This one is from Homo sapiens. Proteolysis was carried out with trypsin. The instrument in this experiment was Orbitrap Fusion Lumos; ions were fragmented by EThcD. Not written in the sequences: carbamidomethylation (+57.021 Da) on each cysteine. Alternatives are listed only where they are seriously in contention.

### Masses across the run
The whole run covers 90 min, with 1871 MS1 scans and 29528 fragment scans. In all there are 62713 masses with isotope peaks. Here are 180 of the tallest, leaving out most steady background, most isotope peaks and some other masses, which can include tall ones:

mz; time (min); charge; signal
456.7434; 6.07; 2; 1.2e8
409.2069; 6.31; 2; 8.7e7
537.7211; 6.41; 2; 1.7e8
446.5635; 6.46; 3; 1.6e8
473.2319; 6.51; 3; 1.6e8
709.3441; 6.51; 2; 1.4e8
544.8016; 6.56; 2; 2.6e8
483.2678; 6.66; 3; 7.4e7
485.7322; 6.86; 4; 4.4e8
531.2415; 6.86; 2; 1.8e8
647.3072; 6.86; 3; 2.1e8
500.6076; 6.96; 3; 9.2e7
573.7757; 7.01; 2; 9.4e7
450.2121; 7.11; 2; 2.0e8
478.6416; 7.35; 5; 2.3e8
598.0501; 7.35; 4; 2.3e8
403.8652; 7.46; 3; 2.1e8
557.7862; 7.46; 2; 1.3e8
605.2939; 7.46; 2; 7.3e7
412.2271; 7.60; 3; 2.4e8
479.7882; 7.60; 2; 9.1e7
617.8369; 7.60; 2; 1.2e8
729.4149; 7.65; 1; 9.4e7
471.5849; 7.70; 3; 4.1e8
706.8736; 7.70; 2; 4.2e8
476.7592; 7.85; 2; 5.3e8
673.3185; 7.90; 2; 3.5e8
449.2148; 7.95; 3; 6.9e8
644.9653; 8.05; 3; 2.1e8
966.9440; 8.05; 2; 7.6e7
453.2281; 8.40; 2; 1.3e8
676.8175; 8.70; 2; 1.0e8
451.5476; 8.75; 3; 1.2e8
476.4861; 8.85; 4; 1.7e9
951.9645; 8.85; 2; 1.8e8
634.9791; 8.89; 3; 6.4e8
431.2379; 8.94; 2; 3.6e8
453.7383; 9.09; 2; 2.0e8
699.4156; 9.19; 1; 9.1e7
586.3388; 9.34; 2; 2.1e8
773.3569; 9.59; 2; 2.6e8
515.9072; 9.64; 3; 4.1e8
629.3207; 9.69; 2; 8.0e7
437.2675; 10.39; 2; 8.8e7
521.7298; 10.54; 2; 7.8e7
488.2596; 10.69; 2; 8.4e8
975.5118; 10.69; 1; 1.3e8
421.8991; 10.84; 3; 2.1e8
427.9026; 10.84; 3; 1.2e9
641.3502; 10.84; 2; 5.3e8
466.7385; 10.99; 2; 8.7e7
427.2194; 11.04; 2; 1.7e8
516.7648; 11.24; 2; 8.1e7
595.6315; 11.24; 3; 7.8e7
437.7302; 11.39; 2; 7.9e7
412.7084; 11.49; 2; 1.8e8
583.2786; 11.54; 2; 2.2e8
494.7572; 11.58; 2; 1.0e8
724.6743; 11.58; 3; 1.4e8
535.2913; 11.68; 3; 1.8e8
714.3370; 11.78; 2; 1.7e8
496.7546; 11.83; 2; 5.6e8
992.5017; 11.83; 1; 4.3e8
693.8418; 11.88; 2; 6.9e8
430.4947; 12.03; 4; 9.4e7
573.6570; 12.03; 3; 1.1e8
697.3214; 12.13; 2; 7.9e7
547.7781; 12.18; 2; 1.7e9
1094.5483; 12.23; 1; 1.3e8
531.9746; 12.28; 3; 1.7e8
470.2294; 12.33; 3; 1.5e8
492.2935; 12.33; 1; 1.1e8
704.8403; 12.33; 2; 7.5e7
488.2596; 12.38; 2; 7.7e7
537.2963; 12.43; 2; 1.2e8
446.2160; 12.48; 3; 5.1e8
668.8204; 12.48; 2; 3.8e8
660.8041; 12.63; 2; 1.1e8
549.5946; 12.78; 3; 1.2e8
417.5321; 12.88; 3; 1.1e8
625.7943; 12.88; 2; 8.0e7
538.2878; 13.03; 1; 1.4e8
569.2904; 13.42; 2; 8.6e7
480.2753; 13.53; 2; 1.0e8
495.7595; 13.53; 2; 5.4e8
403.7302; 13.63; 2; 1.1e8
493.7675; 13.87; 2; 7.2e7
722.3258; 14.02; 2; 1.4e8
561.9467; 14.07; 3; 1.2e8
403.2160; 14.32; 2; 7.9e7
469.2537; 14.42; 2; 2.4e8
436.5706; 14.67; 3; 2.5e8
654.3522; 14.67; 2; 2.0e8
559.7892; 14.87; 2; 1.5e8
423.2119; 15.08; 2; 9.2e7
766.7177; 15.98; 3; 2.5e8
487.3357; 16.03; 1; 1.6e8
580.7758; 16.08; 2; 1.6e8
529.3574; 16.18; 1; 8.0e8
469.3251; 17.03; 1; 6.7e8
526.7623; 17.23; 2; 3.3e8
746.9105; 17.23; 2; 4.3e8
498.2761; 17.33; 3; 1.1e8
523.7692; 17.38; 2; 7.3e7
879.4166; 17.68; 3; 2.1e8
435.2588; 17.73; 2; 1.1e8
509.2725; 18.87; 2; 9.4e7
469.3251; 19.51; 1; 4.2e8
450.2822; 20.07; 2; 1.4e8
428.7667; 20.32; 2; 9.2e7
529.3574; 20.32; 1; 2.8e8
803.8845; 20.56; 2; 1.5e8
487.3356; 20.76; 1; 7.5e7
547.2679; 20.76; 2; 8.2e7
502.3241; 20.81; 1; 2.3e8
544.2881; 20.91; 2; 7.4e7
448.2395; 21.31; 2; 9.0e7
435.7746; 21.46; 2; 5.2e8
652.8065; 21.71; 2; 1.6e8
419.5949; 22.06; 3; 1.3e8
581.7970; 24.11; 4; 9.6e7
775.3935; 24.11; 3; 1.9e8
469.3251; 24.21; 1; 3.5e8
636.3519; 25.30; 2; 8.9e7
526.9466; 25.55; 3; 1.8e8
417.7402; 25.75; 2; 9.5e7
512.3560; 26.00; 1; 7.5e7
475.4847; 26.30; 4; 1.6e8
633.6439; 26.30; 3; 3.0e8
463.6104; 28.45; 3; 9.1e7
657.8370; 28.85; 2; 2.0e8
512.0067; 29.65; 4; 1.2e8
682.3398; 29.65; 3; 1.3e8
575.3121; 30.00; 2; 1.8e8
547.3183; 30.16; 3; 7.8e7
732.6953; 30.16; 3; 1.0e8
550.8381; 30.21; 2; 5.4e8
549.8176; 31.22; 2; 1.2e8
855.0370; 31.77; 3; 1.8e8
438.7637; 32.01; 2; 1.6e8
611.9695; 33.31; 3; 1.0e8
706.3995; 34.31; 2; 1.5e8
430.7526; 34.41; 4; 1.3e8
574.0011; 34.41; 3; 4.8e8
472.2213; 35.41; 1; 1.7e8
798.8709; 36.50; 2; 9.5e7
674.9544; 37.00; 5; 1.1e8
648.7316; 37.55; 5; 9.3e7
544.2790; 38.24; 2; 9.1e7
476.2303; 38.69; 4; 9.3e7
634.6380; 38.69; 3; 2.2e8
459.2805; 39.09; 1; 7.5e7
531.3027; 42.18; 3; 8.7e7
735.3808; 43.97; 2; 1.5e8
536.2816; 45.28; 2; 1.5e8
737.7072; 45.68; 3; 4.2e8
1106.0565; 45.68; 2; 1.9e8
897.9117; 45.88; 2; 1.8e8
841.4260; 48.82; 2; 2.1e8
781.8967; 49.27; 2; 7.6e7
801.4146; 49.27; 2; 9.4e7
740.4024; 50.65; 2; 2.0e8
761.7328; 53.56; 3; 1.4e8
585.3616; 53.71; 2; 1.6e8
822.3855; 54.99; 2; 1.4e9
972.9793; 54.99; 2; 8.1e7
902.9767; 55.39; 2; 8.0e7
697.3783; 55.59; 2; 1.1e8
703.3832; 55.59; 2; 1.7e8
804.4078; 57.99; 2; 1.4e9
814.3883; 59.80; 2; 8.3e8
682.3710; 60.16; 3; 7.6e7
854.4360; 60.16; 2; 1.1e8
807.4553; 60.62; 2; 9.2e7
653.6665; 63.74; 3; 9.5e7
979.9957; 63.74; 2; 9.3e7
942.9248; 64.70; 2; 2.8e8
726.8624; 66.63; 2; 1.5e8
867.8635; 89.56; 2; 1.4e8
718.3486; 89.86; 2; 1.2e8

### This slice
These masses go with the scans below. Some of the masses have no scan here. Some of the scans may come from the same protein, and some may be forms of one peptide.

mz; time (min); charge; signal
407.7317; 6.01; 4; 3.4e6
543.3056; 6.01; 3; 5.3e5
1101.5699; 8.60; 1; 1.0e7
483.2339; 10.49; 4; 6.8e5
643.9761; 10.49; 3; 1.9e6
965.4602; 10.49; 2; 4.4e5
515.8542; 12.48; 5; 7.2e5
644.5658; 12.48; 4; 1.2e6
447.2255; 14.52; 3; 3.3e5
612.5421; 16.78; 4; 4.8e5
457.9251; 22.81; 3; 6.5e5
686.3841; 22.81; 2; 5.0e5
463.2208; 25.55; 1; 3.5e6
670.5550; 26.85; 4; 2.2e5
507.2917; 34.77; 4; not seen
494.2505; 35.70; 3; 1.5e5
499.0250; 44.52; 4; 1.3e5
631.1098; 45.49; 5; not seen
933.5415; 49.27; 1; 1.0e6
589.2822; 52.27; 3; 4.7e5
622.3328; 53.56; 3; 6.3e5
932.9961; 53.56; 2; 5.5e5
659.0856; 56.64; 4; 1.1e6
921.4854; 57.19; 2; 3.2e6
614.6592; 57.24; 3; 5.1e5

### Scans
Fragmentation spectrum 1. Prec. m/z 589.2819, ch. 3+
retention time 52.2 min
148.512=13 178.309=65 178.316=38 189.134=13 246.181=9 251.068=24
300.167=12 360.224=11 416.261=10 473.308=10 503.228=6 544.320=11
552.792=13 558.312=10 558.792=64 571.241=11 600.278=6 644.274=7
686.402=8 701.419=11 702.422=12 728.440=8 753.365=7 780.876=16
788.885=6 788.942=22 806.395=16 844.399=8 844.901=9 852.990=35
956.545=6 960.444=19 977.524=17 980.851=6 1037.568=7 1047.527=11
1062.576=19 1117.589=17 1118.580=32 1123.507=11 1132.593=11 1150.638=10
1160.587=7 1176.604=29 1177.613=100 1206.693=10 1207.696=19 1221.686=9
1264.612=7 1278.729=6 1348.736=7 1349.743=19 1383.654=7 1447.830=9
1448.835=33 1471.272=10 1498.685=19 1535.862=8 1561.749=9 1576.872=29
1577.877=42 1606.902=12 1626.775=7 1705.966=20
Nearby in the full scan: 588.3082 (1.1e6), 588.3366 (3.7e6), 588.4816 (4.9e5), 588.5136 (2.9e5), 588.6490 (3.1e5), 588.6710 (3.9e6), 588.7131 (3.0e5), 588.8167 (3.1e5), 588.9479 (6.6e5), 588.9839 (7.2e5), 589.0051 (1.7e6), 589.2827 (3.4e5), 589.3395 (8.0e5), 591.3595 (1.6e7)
Peptide: no peptide assigned

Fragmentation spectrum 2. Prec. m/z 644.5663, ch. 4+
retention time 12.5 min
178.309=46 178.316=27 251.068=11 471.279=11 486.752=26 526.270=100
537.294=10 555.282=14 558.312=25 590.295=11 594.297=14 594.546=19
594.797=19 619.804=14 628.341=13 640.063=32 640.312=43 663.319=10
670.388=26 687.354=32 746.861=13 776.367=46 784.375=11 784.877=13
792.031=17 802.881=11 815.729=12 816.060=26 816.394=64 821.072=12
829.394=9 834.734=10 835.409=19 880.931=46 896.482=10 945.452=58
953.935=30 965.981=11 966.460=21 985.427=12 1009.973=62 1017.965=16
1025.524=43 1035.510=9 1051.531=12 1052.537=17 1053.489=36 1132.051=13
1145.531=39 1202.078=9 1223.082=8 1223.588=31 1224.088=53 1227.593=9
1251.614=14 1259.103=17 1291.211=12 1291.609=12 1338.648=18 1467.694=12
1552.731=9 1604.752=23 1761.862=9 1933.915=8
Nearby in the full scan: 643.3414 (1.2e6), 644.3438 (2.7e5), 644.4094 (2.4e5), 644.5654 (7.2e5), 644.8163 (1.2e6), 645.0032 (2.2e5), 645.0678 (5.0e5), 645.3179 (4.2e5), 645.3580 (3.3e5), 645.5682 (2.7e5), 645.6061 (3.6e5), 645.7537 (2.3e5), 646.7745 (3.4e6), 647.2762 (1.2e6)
Peptide: GGSPIIQEPEEPSEHREESSPRK (0.99)
Peaks accounted for:
- 816.39: z7
- 1009.97: c18++
- 945.45: c17++
- 1224.09: c22++ iso1
- 776.37: z13++
- 880.93: c16++
- 640.31: prec-NH3++++
- 1025.52: c10
- 1145.53: c21++
- 1053.49: c19++
- 687.35: z6
- 640.06: prec-H2O++++
- 1223.59: c22++
- 953.94: z16++
- 486.75: z8++
- 816.06: c22+++
- 670.39: c7
- 558.31: z5
- 1604.75: c15
- 594.80: y20++++ iso2
- 594.55: y20++++ iso1
- 1338.65: c13
- 1017.97: z17++
- 594.30: y20++++
- 555.28: z9++
- 619.80: z10++
- 1251.61: c12
- 784.88: y13++ iso1
- 821.07: y21+++
- 815.73: z21+++
- 1467.69: c14
- 471.28: z4
- 784.38: y13++
- 802.88: c15++
- 663.32: z11++
- 834.73: z22+++
- 896.48: c9
- 1552.73: z13+H
- 1223.08: z21++

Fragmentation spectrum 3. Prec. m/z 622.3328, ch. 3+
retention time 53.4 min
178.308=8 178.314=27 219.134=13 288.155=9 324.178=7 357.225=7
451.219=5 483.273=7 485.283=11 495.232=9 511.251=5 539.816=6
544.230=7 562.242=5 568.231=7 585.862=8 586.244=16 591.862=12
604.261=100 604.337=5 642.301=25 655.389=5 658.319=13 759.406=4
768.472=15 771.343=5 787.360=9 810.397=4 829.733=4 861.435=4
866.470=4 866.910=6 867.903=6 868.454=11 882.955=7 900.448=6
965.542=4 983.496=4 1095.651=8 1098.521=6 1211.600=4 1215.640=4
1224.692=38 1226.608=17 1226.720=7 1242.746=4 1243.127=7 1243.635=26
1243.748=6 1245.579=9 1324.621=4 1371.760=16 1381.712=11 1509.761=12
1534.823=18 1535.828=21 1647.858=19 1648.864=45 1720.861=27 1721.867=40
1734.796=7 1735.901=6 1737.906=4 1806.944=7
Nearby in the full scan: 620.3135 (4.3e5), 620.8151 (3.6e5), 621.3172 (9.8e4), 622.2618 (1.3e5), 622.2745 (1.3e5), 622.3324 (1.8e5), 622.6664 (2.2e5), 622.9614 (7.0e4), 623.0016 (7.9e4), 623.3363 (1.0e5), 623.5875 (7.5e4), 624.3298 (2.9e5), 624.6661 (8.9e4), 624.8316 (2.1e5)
Peptide: KNPQAVLDVLEFYNSK (0.99)
Peaks accounted for:
- 1648.86: c14
- 1721.87: z15+H
- 1224.69: c11
- 1720.86: z15
- 642.30: z5
- 1535.83: c13 iso1
- 1647.86: c14-H
- 1534.82: c13
- 1371.76: c12
- 768.47: c7
- 219.13: z2+H
- 658.32: y5
- 1509.76: z13
- 485.28: c4
- 868.45: c15++
- 1381.71: z12
- 787.36: y6
- 495.23: z4
- 1095.65: c10
- 483.27: b9++
- 357.23: c3
- 539.82: b10++
- 900.45: y7
- 1098.52: z9
- 1735.90: c15
- 511.25: y4
- 604.34: b11++
- 655.39: c6
- 771.34: z6
- 983.50: z8
- 866.47: b8
- 1211.60: z10
- 965.54: b9
- 759.41: b13++

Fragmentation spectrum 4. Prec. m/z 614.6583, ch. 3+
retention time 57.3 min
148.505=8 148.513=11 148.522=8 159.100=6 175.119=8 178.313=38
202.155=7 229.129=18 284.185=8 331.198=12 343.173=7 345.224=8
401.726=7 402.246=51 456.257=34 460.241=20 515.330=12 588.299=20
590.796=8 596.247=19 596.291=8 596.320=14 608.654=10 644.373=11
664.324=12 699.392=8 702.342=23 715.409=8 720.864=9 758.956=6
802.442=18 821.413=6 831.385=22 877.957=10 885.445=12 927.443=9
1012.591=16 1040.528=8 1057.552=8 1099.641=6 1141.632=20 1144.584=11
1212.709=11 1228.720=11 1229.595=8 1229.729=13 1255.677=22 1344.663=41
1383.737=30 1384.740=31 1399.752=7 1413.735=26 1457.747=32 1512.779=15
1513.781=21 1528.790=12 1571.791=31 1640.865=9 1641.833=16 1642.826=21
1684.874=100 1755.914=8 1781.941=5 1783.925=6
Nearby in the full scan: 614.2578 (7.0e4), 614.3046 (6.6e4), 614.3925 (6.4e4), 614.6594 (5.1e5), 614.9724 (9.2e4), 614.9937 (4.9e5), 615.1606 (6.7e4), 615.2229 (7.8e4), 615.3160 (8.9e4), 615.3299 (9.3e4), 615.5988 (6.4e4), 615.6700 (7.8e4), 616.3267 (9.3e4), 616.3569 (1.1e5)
Peptide: ALEEQNELLSAELGGLR (0.99)
Peaks accounted for:
- 1684.87: c16
- 402.25: y4
- 1344.66: c12
- 1457.75: c13
- 1384.74: z13+H
- 1571.79: c15
- 1383.74: z13
- 702.34: c6
- 1255.68: z12
- 831.39: c7
- 1513.78: z14+H
- 1642.83: z15+H
- 1141.63: z11
- 588.30: c5
- 460.24: c4
- 802.44: y8
- 1012.59: z10
- 1641.83: z15
- 1512.78: z14
- 515.33: y5
- 331.20: c3
- 1528.79: y14
- 644.37: y6
- 1144.58: c10
- 877.96: z16++
- 608.65: prec-H2O+++
- 927.44: b8
- 175.12: y1
- 1755.91: z16+H
- 345.22: y3
- 1040.53: b9
- 715.41: y7
- 1057.55: c9
- 699.39: z7
- 401.73: y8++
- 1399.75: y13
- 202.16: c2
- 821.41: z15++
- 159.10: z1

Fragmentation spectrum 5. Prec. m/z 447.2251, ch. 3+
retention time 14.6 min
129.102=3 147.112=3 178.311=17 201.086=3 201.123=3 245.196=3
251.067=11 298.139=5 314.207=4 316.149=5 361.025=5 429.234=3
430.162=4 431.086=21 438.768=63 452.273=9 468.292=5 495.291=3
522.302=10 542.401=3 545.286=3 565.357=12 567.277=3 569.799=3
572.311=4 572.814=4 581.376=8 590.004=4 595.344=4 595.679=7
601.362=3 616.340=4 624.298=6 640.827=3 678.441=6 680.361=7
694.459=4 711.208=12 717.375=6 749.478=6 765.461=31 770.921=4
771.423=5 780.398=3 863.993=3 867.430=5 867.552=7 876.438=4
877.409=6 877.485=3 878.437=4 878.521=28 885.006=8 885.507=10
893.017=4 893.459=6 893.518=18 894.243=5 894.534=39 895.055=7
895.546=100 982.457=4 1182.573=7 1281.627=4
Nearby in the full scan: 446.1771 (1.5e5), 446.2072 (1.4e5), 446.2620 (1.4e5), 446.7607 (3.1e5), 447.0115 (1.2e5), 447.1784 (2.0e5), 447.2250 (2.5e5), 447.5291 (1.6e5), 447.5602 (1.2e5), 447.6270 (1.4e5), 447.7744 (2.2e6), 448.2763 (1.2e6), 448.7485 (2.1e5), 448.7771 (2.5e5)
Peptide: YSLEGGRSDSLR (0.90)
Peaks accounted for:
- 1182.57: c11
- 624.30: c6
- 717.38: z6
- 867.43: c8
- 982.46: c9
- 545.29: y10++
- 780.40: c7
- 567.28: c5

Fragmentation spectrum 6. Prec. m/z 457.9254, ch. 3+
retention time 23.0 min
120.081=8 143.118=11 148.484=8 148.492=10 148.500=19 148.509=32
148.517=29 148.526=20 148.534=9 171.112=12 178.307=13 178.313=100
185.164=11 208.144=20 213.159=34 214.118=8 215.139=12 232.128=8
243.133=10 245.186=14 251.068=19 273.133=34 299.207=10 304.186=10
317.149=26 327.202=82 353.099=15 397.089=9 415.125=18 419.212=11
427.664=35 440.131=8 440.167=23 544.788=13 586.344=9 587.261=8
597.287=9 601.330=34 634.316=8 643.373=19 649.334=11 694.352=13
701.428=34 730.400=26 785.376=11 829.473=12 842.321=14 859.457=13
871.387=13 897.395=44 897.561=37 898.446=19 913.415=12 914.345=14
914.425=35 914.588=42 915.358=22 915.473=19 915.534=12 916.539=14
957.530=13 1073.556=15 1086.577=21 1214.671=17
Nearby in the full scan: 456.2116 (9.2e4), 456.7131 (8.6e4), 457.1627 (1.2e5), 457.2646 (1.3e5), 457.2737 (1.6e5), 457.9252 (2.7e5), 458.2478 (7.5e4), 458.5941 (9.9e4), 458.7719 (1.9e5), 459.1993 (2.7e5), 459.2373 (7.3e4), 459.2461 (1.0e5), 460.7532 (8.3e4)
Peptide: GILDVQSVQEKR (0.90)
Peaks accounted for:
- 601.33: y10++
- 730.40: c7
- 1086.58: c10
- 643.37: c6
- 1214.67: c11
- 1073.56: z9+H
- 957.53: c9
- 544.79: y9++
- 859.46: z7+H
- 171.11: b2
- 829.47: c8
- 143.12: a2

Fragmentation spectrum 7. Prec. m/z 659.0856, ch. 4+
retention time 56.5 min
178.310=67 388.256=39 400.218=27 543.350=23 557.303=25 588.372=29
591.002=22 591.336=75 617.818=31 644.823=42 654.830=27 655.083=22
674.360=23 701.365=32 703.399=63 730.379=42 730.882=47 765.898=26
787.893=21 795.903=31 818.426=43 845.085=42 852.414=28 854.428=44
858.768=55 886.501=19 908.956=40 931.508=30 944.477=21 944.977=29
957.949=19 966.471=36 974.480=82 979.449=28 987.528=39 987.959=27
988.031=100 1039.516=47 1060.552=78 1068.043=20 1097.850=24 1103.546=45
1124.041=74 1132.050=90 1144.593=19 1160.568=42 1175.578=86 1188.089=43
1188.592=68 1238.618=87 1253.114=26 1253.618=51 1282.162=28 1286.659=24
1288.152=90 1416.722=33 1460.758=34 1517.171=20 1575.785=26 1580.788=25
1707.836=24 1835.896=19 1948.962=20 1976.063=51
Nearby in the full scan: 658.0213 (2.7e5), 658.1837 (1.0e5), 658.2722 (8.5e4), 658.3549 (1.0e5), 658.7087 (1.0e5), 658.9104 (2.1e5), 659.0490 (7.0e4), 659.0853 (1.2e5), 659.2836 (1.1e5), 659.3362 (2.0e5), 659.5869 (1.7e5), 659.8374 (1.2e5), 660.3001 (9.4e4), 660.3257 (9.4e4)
Peptide: LEKSIDDLEDQLYQQLEQNRR (0.99)
Peaks accounted for:
- 1132.05: y18++
- 1238.62: c20++
- 1175.58: c10
- 974.48: y15++
- 1060.55: c9
- 1124.04: z18++
- 1188.59: z19++ iso1
- 703.40: c6
- 730.88: z11++ iso1
- 1039.52: c17++
- 1103.55: c18++
- 854.43: c14++
- 818.43: c7
- 1188.09: z19++
- 1160.57: c19++
- 730.38: z11++
- 908.96: z14++
- 388.26: c3
- 1460.76: z11+H
- 1416.72: c12
- 795.90: y12++
- 617.82: y9++
- 931.51: c8
- 588.37: c5
- 852.41: z13++
- 654.83: prec-NH3++++
- 400.22: z6++
- 1575.79: z12+H
- 557.30: z4
- 1707.84: c14
- 674.36: y10++
- 655.08: prec-NH3++++ iso1
- 787.89: z12++
- 1835.90: c15

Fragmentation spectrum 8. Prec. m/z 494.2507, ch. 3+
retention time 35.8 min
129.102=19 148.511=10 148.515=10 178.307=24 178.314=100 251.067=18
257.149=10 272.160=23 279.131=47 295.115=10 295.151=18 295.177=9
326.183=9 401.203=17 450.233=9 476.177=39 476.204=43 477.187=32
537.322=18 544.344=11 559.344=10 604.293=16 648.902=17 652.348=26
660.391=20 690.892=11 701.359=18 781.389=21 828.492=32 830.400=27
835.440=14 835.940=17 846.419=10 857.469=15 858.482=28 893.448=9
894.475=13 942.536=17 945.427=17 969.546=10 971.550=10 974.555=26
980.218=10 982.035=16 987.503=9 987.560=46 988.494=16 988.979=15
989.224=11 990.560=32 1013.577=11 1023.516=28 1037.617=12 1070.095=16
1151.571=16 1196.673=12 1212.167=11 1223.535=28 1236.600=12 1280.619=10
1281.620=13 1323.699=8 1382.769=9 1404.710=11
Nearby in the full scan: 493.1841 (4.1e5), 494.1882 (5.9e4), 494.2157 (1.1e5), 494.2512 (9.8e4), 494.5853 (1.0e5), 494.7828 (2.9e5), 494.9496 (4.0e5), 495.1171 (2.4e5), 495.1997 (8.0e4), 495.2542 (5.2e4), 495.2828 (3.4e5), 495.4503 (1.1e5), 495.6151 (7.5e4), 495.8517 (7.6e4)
Peptide: IKMFDELEQEAK (0.99)
Peaks accounted for:
- 1223.54: z10
- 1023.52: c8
- 830.40: z7
- 652.35: c5
- 781.39: c6
- 129.10: y1-H2O
- 537.32: c4
- 701.36: z6
- 945.43: z8
- 1151.57: c9
- 604.29: y5
- 1281.62: c10 iso1
- 894.48: c7
- 846.42: y7
- 1280.62: c10

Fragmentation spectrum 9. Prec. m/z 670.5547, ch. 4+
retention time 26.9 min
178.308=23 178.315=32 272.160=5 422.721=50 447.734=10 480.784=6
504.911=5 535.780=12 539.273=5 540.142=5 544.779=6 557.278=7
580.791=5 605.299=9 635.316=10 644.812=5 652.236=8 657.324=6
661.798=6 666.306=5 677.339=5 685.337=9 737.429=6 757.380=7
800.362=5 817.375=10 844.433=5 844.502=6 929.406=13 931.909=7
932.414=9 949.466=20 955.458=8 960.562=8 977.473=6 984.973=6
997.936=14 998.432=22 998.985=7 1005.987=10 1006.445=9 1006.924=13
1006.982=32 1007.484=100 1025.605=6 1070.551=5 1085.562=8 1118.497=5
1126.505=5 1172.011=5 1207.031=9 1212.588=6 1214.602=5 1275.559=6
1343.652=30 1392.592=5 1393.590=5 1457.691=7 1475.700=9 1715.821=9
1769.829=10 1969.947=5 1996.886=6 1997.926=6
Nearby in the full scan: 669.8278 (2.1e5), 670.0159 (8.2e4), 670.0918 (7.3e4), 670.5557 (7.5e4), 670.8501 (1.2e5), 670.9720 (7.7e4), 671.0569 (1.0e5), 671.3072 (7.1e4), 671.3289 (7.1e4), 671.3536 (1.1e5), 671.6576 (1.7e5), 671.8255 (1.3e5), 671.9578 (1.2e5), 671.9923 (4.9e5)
Peptide: ETPTGLTEEAACDEGQRTFGSSAHK (0.60) / anything else (0.40)
Peaks accounted for:
- 817.38: y8-NH3
- 1207.03: c23++
- 932.41: c17++ iso1
- 931.91: c17++
- 666.31: prec-NH3++++
- 644.81: z12++
- 1393.59: c13 iso1
- 1392.59: c13

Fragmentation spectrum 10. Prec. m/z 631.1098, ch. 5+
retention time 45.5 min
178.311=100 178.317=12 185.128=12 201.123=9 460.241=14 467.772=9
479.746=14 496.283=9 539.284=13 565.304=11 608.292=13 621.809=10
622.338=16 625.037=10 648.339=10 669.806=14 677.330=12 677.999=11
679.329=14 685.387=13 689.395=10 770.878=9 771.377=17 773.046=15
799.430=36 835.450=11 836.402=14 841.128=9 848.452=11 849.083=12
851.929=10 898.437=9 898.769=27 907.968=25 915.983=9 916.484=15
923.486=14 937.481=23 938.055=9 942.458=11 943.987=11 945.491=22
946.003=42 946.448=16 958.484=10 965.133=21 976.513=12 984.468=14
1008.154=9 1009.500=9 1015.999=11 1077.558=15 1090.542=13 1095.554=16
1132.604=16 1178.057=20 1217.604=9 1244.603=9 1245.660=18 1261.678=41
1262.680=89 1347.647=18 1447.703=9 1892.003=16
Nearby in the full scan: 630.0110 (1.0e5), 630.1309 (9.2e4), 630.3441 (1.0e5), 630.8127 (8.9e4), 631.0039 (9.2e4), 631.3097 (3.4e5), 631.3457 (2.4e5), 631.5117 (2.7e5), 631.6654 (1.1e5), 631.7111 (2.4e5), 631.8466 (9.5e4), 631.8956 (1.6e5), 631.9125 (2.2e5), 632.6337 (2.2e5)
Peptide: ALEEKPNNPEFSSGLAIAMYHLDNHPEK (0.90)
Peaks accounted for:
- 799.43: c7
- 907.97: c17++
- 965.13: c26+++
- 773.05: c21+++
- 984.47: z26+++
- 669.81: z11++
- 460.24: c4
- 836.40: z7
- 608.29: z5
- 685.39: c6
- 1090.54: c20++
- 185.13: b2
- 677.33: y18+++
- 849.08: c23+++
- 898.44: y16++
- 1008.15: c27+++

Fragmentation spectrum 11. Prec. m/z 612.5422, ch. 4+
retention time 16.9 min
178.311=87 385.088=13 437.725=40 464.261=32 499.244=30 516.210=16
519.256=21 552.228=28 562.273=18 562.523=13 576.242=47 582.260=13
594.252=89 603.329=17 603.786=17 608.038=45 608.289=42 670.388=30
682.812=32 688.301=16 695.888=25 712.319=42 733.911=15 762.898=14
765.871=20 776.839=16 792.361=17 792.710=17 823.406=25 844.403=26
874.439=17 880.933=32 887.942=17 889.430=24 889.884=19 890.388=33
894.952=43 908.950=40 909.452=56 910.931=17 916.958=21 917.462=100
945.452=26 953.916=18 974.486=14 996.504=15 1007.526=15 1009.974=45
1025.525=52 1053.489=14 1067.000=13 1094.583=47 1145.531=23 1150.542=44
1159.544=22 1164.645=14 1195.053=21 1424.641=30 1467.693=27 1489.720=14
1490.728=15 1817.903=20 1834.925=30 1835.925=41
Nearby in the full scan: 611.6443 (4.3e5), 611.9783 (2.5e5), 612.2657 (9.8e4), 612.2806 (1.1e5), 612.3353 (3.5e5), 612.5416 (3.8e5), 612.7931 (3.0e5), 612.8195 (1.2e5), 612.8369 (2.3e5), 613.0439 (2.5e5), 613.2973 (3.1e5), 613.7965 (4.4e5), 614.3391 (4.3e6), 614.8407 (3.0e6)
Relative to scan 2, this peptide measures about 128.10 Da lighter. Recurring here: that scan's c7, c10, c14, c16++, c17++, c18++, c19++ and c21++. Shifted by that mass, divided by the ion's charge: scan 2's y20++++ to 562.27 (y19++++ here), z7 to 688.30 (z6 here), z13++ to 712.32 (z12++ here), z16++ to 889.88 (z15++ here), z17++ to 953.92 (z16++ here).
Peptide: GGSPIIQEPEEPSEHREESSPR (0.99)
Peaks accounted for:
- 1025.53: c10
- 1009.97: c18++
- 608.04: prec-H2O++++
- 712.32: z12++
- 608.29: prec-NH3++++
- 890.39: z15++ iso1
- 880.93: c16++
- 1424.64: z12+H
- 670.39: c7
- 499.24: y8++
- 1467.69: c14
- 945.45: c17++
- 844.40: z7
- 1145.53: c21++
- 889.88: z15++
- 562.27: y19++++
- 953.92: z16++
- 776.84: z13++
- 688.30: z6
- 1053.49: c19++
- 562.52: y19++++ iso1
- 1067.00: z18++

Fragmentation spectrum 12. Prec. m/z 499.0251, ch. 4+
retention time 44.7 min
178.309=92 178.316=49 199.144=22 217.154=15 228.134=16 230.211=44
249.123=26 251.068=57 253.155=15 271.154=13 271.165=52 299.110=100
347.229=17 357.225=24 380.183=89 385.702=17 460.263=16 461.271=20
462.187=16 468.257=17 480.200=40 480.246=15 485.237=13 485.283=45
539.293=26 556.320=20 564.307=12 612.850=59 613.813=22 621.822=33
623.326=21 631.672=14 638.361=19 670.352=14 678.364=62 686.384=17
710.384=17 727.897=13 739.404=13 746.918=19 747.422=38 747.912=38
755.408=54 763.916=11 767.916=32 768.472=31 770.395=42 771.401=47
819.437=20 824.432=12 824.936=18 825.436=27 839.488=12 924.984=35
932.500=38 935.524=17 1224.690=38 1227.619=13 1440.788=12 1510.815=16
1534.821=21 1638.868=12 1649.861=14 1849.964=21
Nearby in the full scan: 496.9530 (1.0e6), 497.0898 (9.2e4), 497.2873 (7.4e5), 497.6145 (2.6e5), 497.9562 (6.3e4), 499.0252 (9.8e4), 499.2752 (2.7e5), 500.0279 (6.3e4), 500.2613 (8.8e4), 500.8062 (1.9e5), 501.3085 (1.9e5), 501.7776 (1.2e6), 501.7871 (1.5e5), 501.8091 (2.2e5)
Compared with scan 3, this peptide measures about 128.09 Da heavier. The peaks in common include scan 3's c3, c4, c7, c11 and c13. Shifted by that mass, divided by the ion's charge: that scan's c15++ to 932.50 (c16++ here), z4 to 623.33 (z5 here), z5 to 770.40 (z6 here).
Peptide: KNPQAVLDVLEFYNSKK (0.99)
Peaks accounted for:
- 678.36: y11++
- 612.85: c11++
- 755.41: z13++
- 771.40: z6+H
- 485.28: c4
- 770.40: z6
- 1224.69: c11
- 932.50: c16++
- 924.98: z16++
- 621.82: y10++
- 767.92: c13++
- 768.47: c7
- 825.44: c14++ iso1
- 539.29: b5
- 357.23: c3
- 613.81: z10++
- 1849.96: z16+H
- 1534.82: c13
- 623.33: z5
- 556.32: c5
- 461.27: z4+H
- 819.44: z14++
- 638.36: b6
- 824.94: c14++
- 347.23: z3+H
- 686.38: c12++
- 468.26: b4
- 385.70: z6++
- 1510.82: z13+H
- 460.26: z4
- 670.35: z11++
- 727.90: y12++
- 1227.62: z10+H
- 564.31: y9++
- 1638.87: z14+H

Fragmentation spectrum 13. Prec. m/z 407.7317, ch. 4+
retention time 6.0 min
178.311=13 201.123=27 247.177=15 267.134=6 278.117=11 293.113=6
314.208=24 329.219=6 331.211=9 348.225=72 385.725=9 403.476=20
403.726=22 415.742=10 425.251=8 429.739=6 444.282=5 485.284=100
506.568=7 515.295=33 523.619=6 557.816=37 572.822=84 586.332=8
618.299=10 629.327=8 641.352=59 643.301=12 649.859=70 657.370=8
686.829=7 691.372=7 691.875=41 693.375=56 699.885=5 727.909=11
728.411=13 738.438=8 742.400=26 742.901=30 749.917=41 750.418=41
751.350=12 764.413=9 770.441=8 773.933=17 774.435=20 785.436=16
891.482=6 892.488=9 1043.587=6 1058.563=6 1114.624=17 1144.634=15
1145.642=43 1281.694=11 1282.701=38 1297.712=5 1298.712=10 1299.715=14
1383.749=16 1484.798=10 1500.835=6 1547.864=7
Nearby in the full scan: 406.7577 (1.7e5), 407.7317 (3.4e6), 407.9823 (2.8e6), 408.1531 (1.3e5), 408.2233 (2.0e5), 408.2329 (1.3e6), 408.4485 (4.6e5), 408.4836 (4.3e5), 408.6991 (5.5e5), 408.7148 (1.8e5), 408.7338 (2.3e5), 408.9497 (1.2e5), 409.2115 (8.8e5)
Peptide: KTTHRPHPAASPSLK (0.99)
Peaks accounted for:
- 485.28: c4
- 572.82: z11++
- 348.23: c3
- 649.86: c12++
- 641.35: b12++
- 693.38: c13++
- 1145.64: z11+H
- 691.88: z13++
- 750.42: c14++ iso1
- 749.92: c14++
- 1282.70: z12+H
- 557.82: c10++
- 515.30: z5
- 742.90: z14++ iso1
- 201.12: int(SL)
- 742.40: z14++
- 403.73: prec-NH3++++ iso1
- 403.48: prec-NH3++++
- 1114.62: c10
- 1383.75: z13+H
- 247.18: c2
- 1144.63: z11
- 1299.72: c12 iso1
- 1281.69: b12
- 1484.80: z14+H
- 1298.71: c12
- 385.73: y8++
- 331.21: z3
- 892.49: z9+H
- 586.33: z6
- 770.44: y8
- 657.37: z7
- 738.44: c6
- 691.37: y13-NH3++
- 891.48: z9
- 1043.59: c9
- 429.74: b7++
- 329.22: y3-H2O
- 444.28: y4
- 1297.71: y12
- 699.89: y13++

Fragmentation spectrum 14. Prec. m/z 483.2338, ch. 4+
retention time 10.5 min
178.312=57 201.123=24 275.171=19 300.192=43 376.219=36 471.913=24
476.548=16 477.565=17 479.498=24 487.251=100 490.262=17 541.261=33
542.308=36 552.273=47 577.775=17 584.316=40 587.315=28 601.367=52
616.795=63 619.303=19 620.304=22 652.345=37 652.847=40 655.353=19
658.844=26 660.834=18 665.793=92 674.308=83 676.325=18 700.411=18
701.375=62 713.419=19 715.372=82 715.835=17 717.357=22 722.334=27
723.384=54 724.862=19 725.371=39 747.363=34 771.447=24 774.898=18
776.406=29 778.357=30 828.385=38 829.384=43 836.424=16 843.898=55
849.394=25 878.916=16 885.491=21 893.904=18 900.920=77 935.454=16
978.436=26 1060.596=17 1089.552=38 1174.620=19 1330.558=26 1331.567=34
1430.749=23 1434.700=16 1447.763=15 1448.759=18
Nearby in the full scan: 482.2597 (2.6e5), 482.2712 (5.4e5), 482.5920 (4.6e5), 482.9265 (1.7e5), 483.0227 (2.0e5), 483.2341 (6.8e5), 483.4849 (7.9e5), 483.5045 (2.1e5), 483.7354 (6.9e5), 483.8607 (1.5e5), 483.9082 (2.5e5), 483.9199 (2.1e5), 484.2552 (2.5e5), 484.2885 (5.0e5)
Peptide: KETKPEPM(+15.99)EEDLPENK (0.99)
Peaks accounted for:
- 487.25: y4
- 665.79: b11++
- 674.31: c11++
- 900.92: c15++
- 616.80: c10++
- 843.90: c14++
- 601.37: c5
- 552.27: c9++
- 584.32: z5
- 828.39: z7
- 376.22: c3
- 1331.57: z11+H
- 778.36: z13++
- 722.33: b12++
- 275.17: c2

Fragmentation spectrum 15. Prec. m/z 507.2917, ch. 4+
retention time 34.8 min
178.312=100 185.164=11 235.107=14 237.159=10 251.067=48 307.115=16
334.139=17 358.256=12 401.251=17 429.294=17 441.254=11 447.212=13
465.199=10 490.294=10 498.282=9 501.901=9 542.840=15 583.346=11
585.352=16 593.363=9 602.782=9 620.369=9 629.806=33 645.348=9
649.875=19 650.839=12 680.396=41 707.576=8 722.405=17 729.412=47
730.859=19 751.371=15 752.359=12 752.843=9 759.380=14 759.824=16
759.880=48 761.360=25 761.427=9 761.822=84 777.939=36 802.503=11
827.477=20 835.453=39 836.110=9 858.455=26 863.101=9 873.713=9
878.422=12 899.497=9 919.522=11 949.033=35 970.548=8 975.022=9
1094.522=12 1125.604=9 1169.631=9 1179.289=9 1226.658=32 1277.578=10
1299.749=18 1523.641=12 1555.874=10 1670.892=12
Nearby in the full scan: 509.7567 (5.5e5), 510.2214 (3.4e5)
Peptide: ATSPLIEETPIGSIKDKVK (0.99)
Peaks accounted for:
- 729.41: c7
- 835.45: c16++
- 777.94: c15++
- 949.03: c18++
- 1226.66: c12
- 858.46: c8
- 827.48: z15++
- 649.88: z12++
- 1299.75: z12+H
- 722.41: y13++
- 401.25: z7++
- 585.35: z11++
- 542.84: y10++
- 358.26: z3
- 919.52: z17++
- 802.50: z7+H
- 583.35: b6
- 899.50: c17++
- 1169.63: c11
- 593.36: y11++

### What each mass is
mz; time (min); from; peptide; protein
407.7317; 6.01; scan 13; KTTHRPHPAASPSLK; ANK2
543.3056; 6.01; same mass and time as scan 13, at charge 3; KTTHRPHPAASPSLK; ANK2
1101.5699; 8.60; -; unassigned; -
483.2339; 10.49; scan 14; KETKPEPM(+15.99)EEDLPENK; STIP1
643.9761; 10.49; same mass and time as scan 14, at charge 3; KETKPEPM(+15.99)EEDLPENK; STIP1
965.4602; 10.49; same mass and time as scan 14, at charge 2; KETKPEPM(+15.99)EEDLPENK; STIP1
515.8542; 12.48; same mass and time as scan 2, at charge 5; GGSPIIQEPEEPSEHREESSPRK; ANK2
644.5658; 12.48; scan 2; GGSPIIQEPEEPSEHREESSPRK; ANK2
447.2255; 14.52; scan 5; YSLEGGRSDSLR; ANK2
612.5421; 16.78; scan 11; GGSPIIQEPEEPSEHREESSPR; ANK2
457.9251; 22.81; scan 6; GILDVQSVQEKR; SVIP
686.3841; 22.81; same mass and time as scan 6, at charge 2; GILDVQSVQEKR; SVIP
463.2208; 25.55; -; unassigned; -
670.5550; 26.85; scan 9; ETPTGLTEEAACDEGQRTFGSSAHK (uncertain); ANK2, if the peptide is right
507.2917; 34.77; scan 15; ATSPLIEETPIGSIKDKVK; ANK2
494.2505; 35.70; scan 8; IKMFDELEQEAK; ANK2
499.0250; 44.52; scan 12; KNPQAVLDVLEFYNSKK; PAK1
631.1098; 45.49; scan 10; ALEEKPNNPEFSSGLAIAMYHLDNHPEK; IFIT3
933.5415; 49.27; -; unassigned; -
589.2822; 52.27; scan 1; unassigned; -
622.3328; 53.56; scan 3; KNPQAVLDVLEFYNSK; PAK1
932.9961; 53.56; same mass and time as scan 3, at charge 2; KNPQAVLDVLEFYNSK; PAK1
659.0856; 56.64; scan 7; LEKSIDDLEDQLYQQLEQNRR; TPM1
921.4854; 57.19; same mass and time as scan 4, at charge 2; ALEEQNELLSAELGGLR; NES
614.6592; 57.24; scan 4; ALEEQNELLSAELGGLR; NES

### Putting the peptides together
- Scans 2, 5, 8, 11, 13 and 15: 6 peptides of Ankyrin-2 (ANK2, Q01484). These scans cover residues 889-900, 1753-1771, 1800-1814, 2595-2606 and 3821-3843 of its 3957 residues. Scan 9 may belong here too.
- Scans 3 and 12: 2 peptides of Serine/threonine-protein kinase PAK 1 (PAK1, Q13153). These scans cover residues 119-135 of its 545 residues.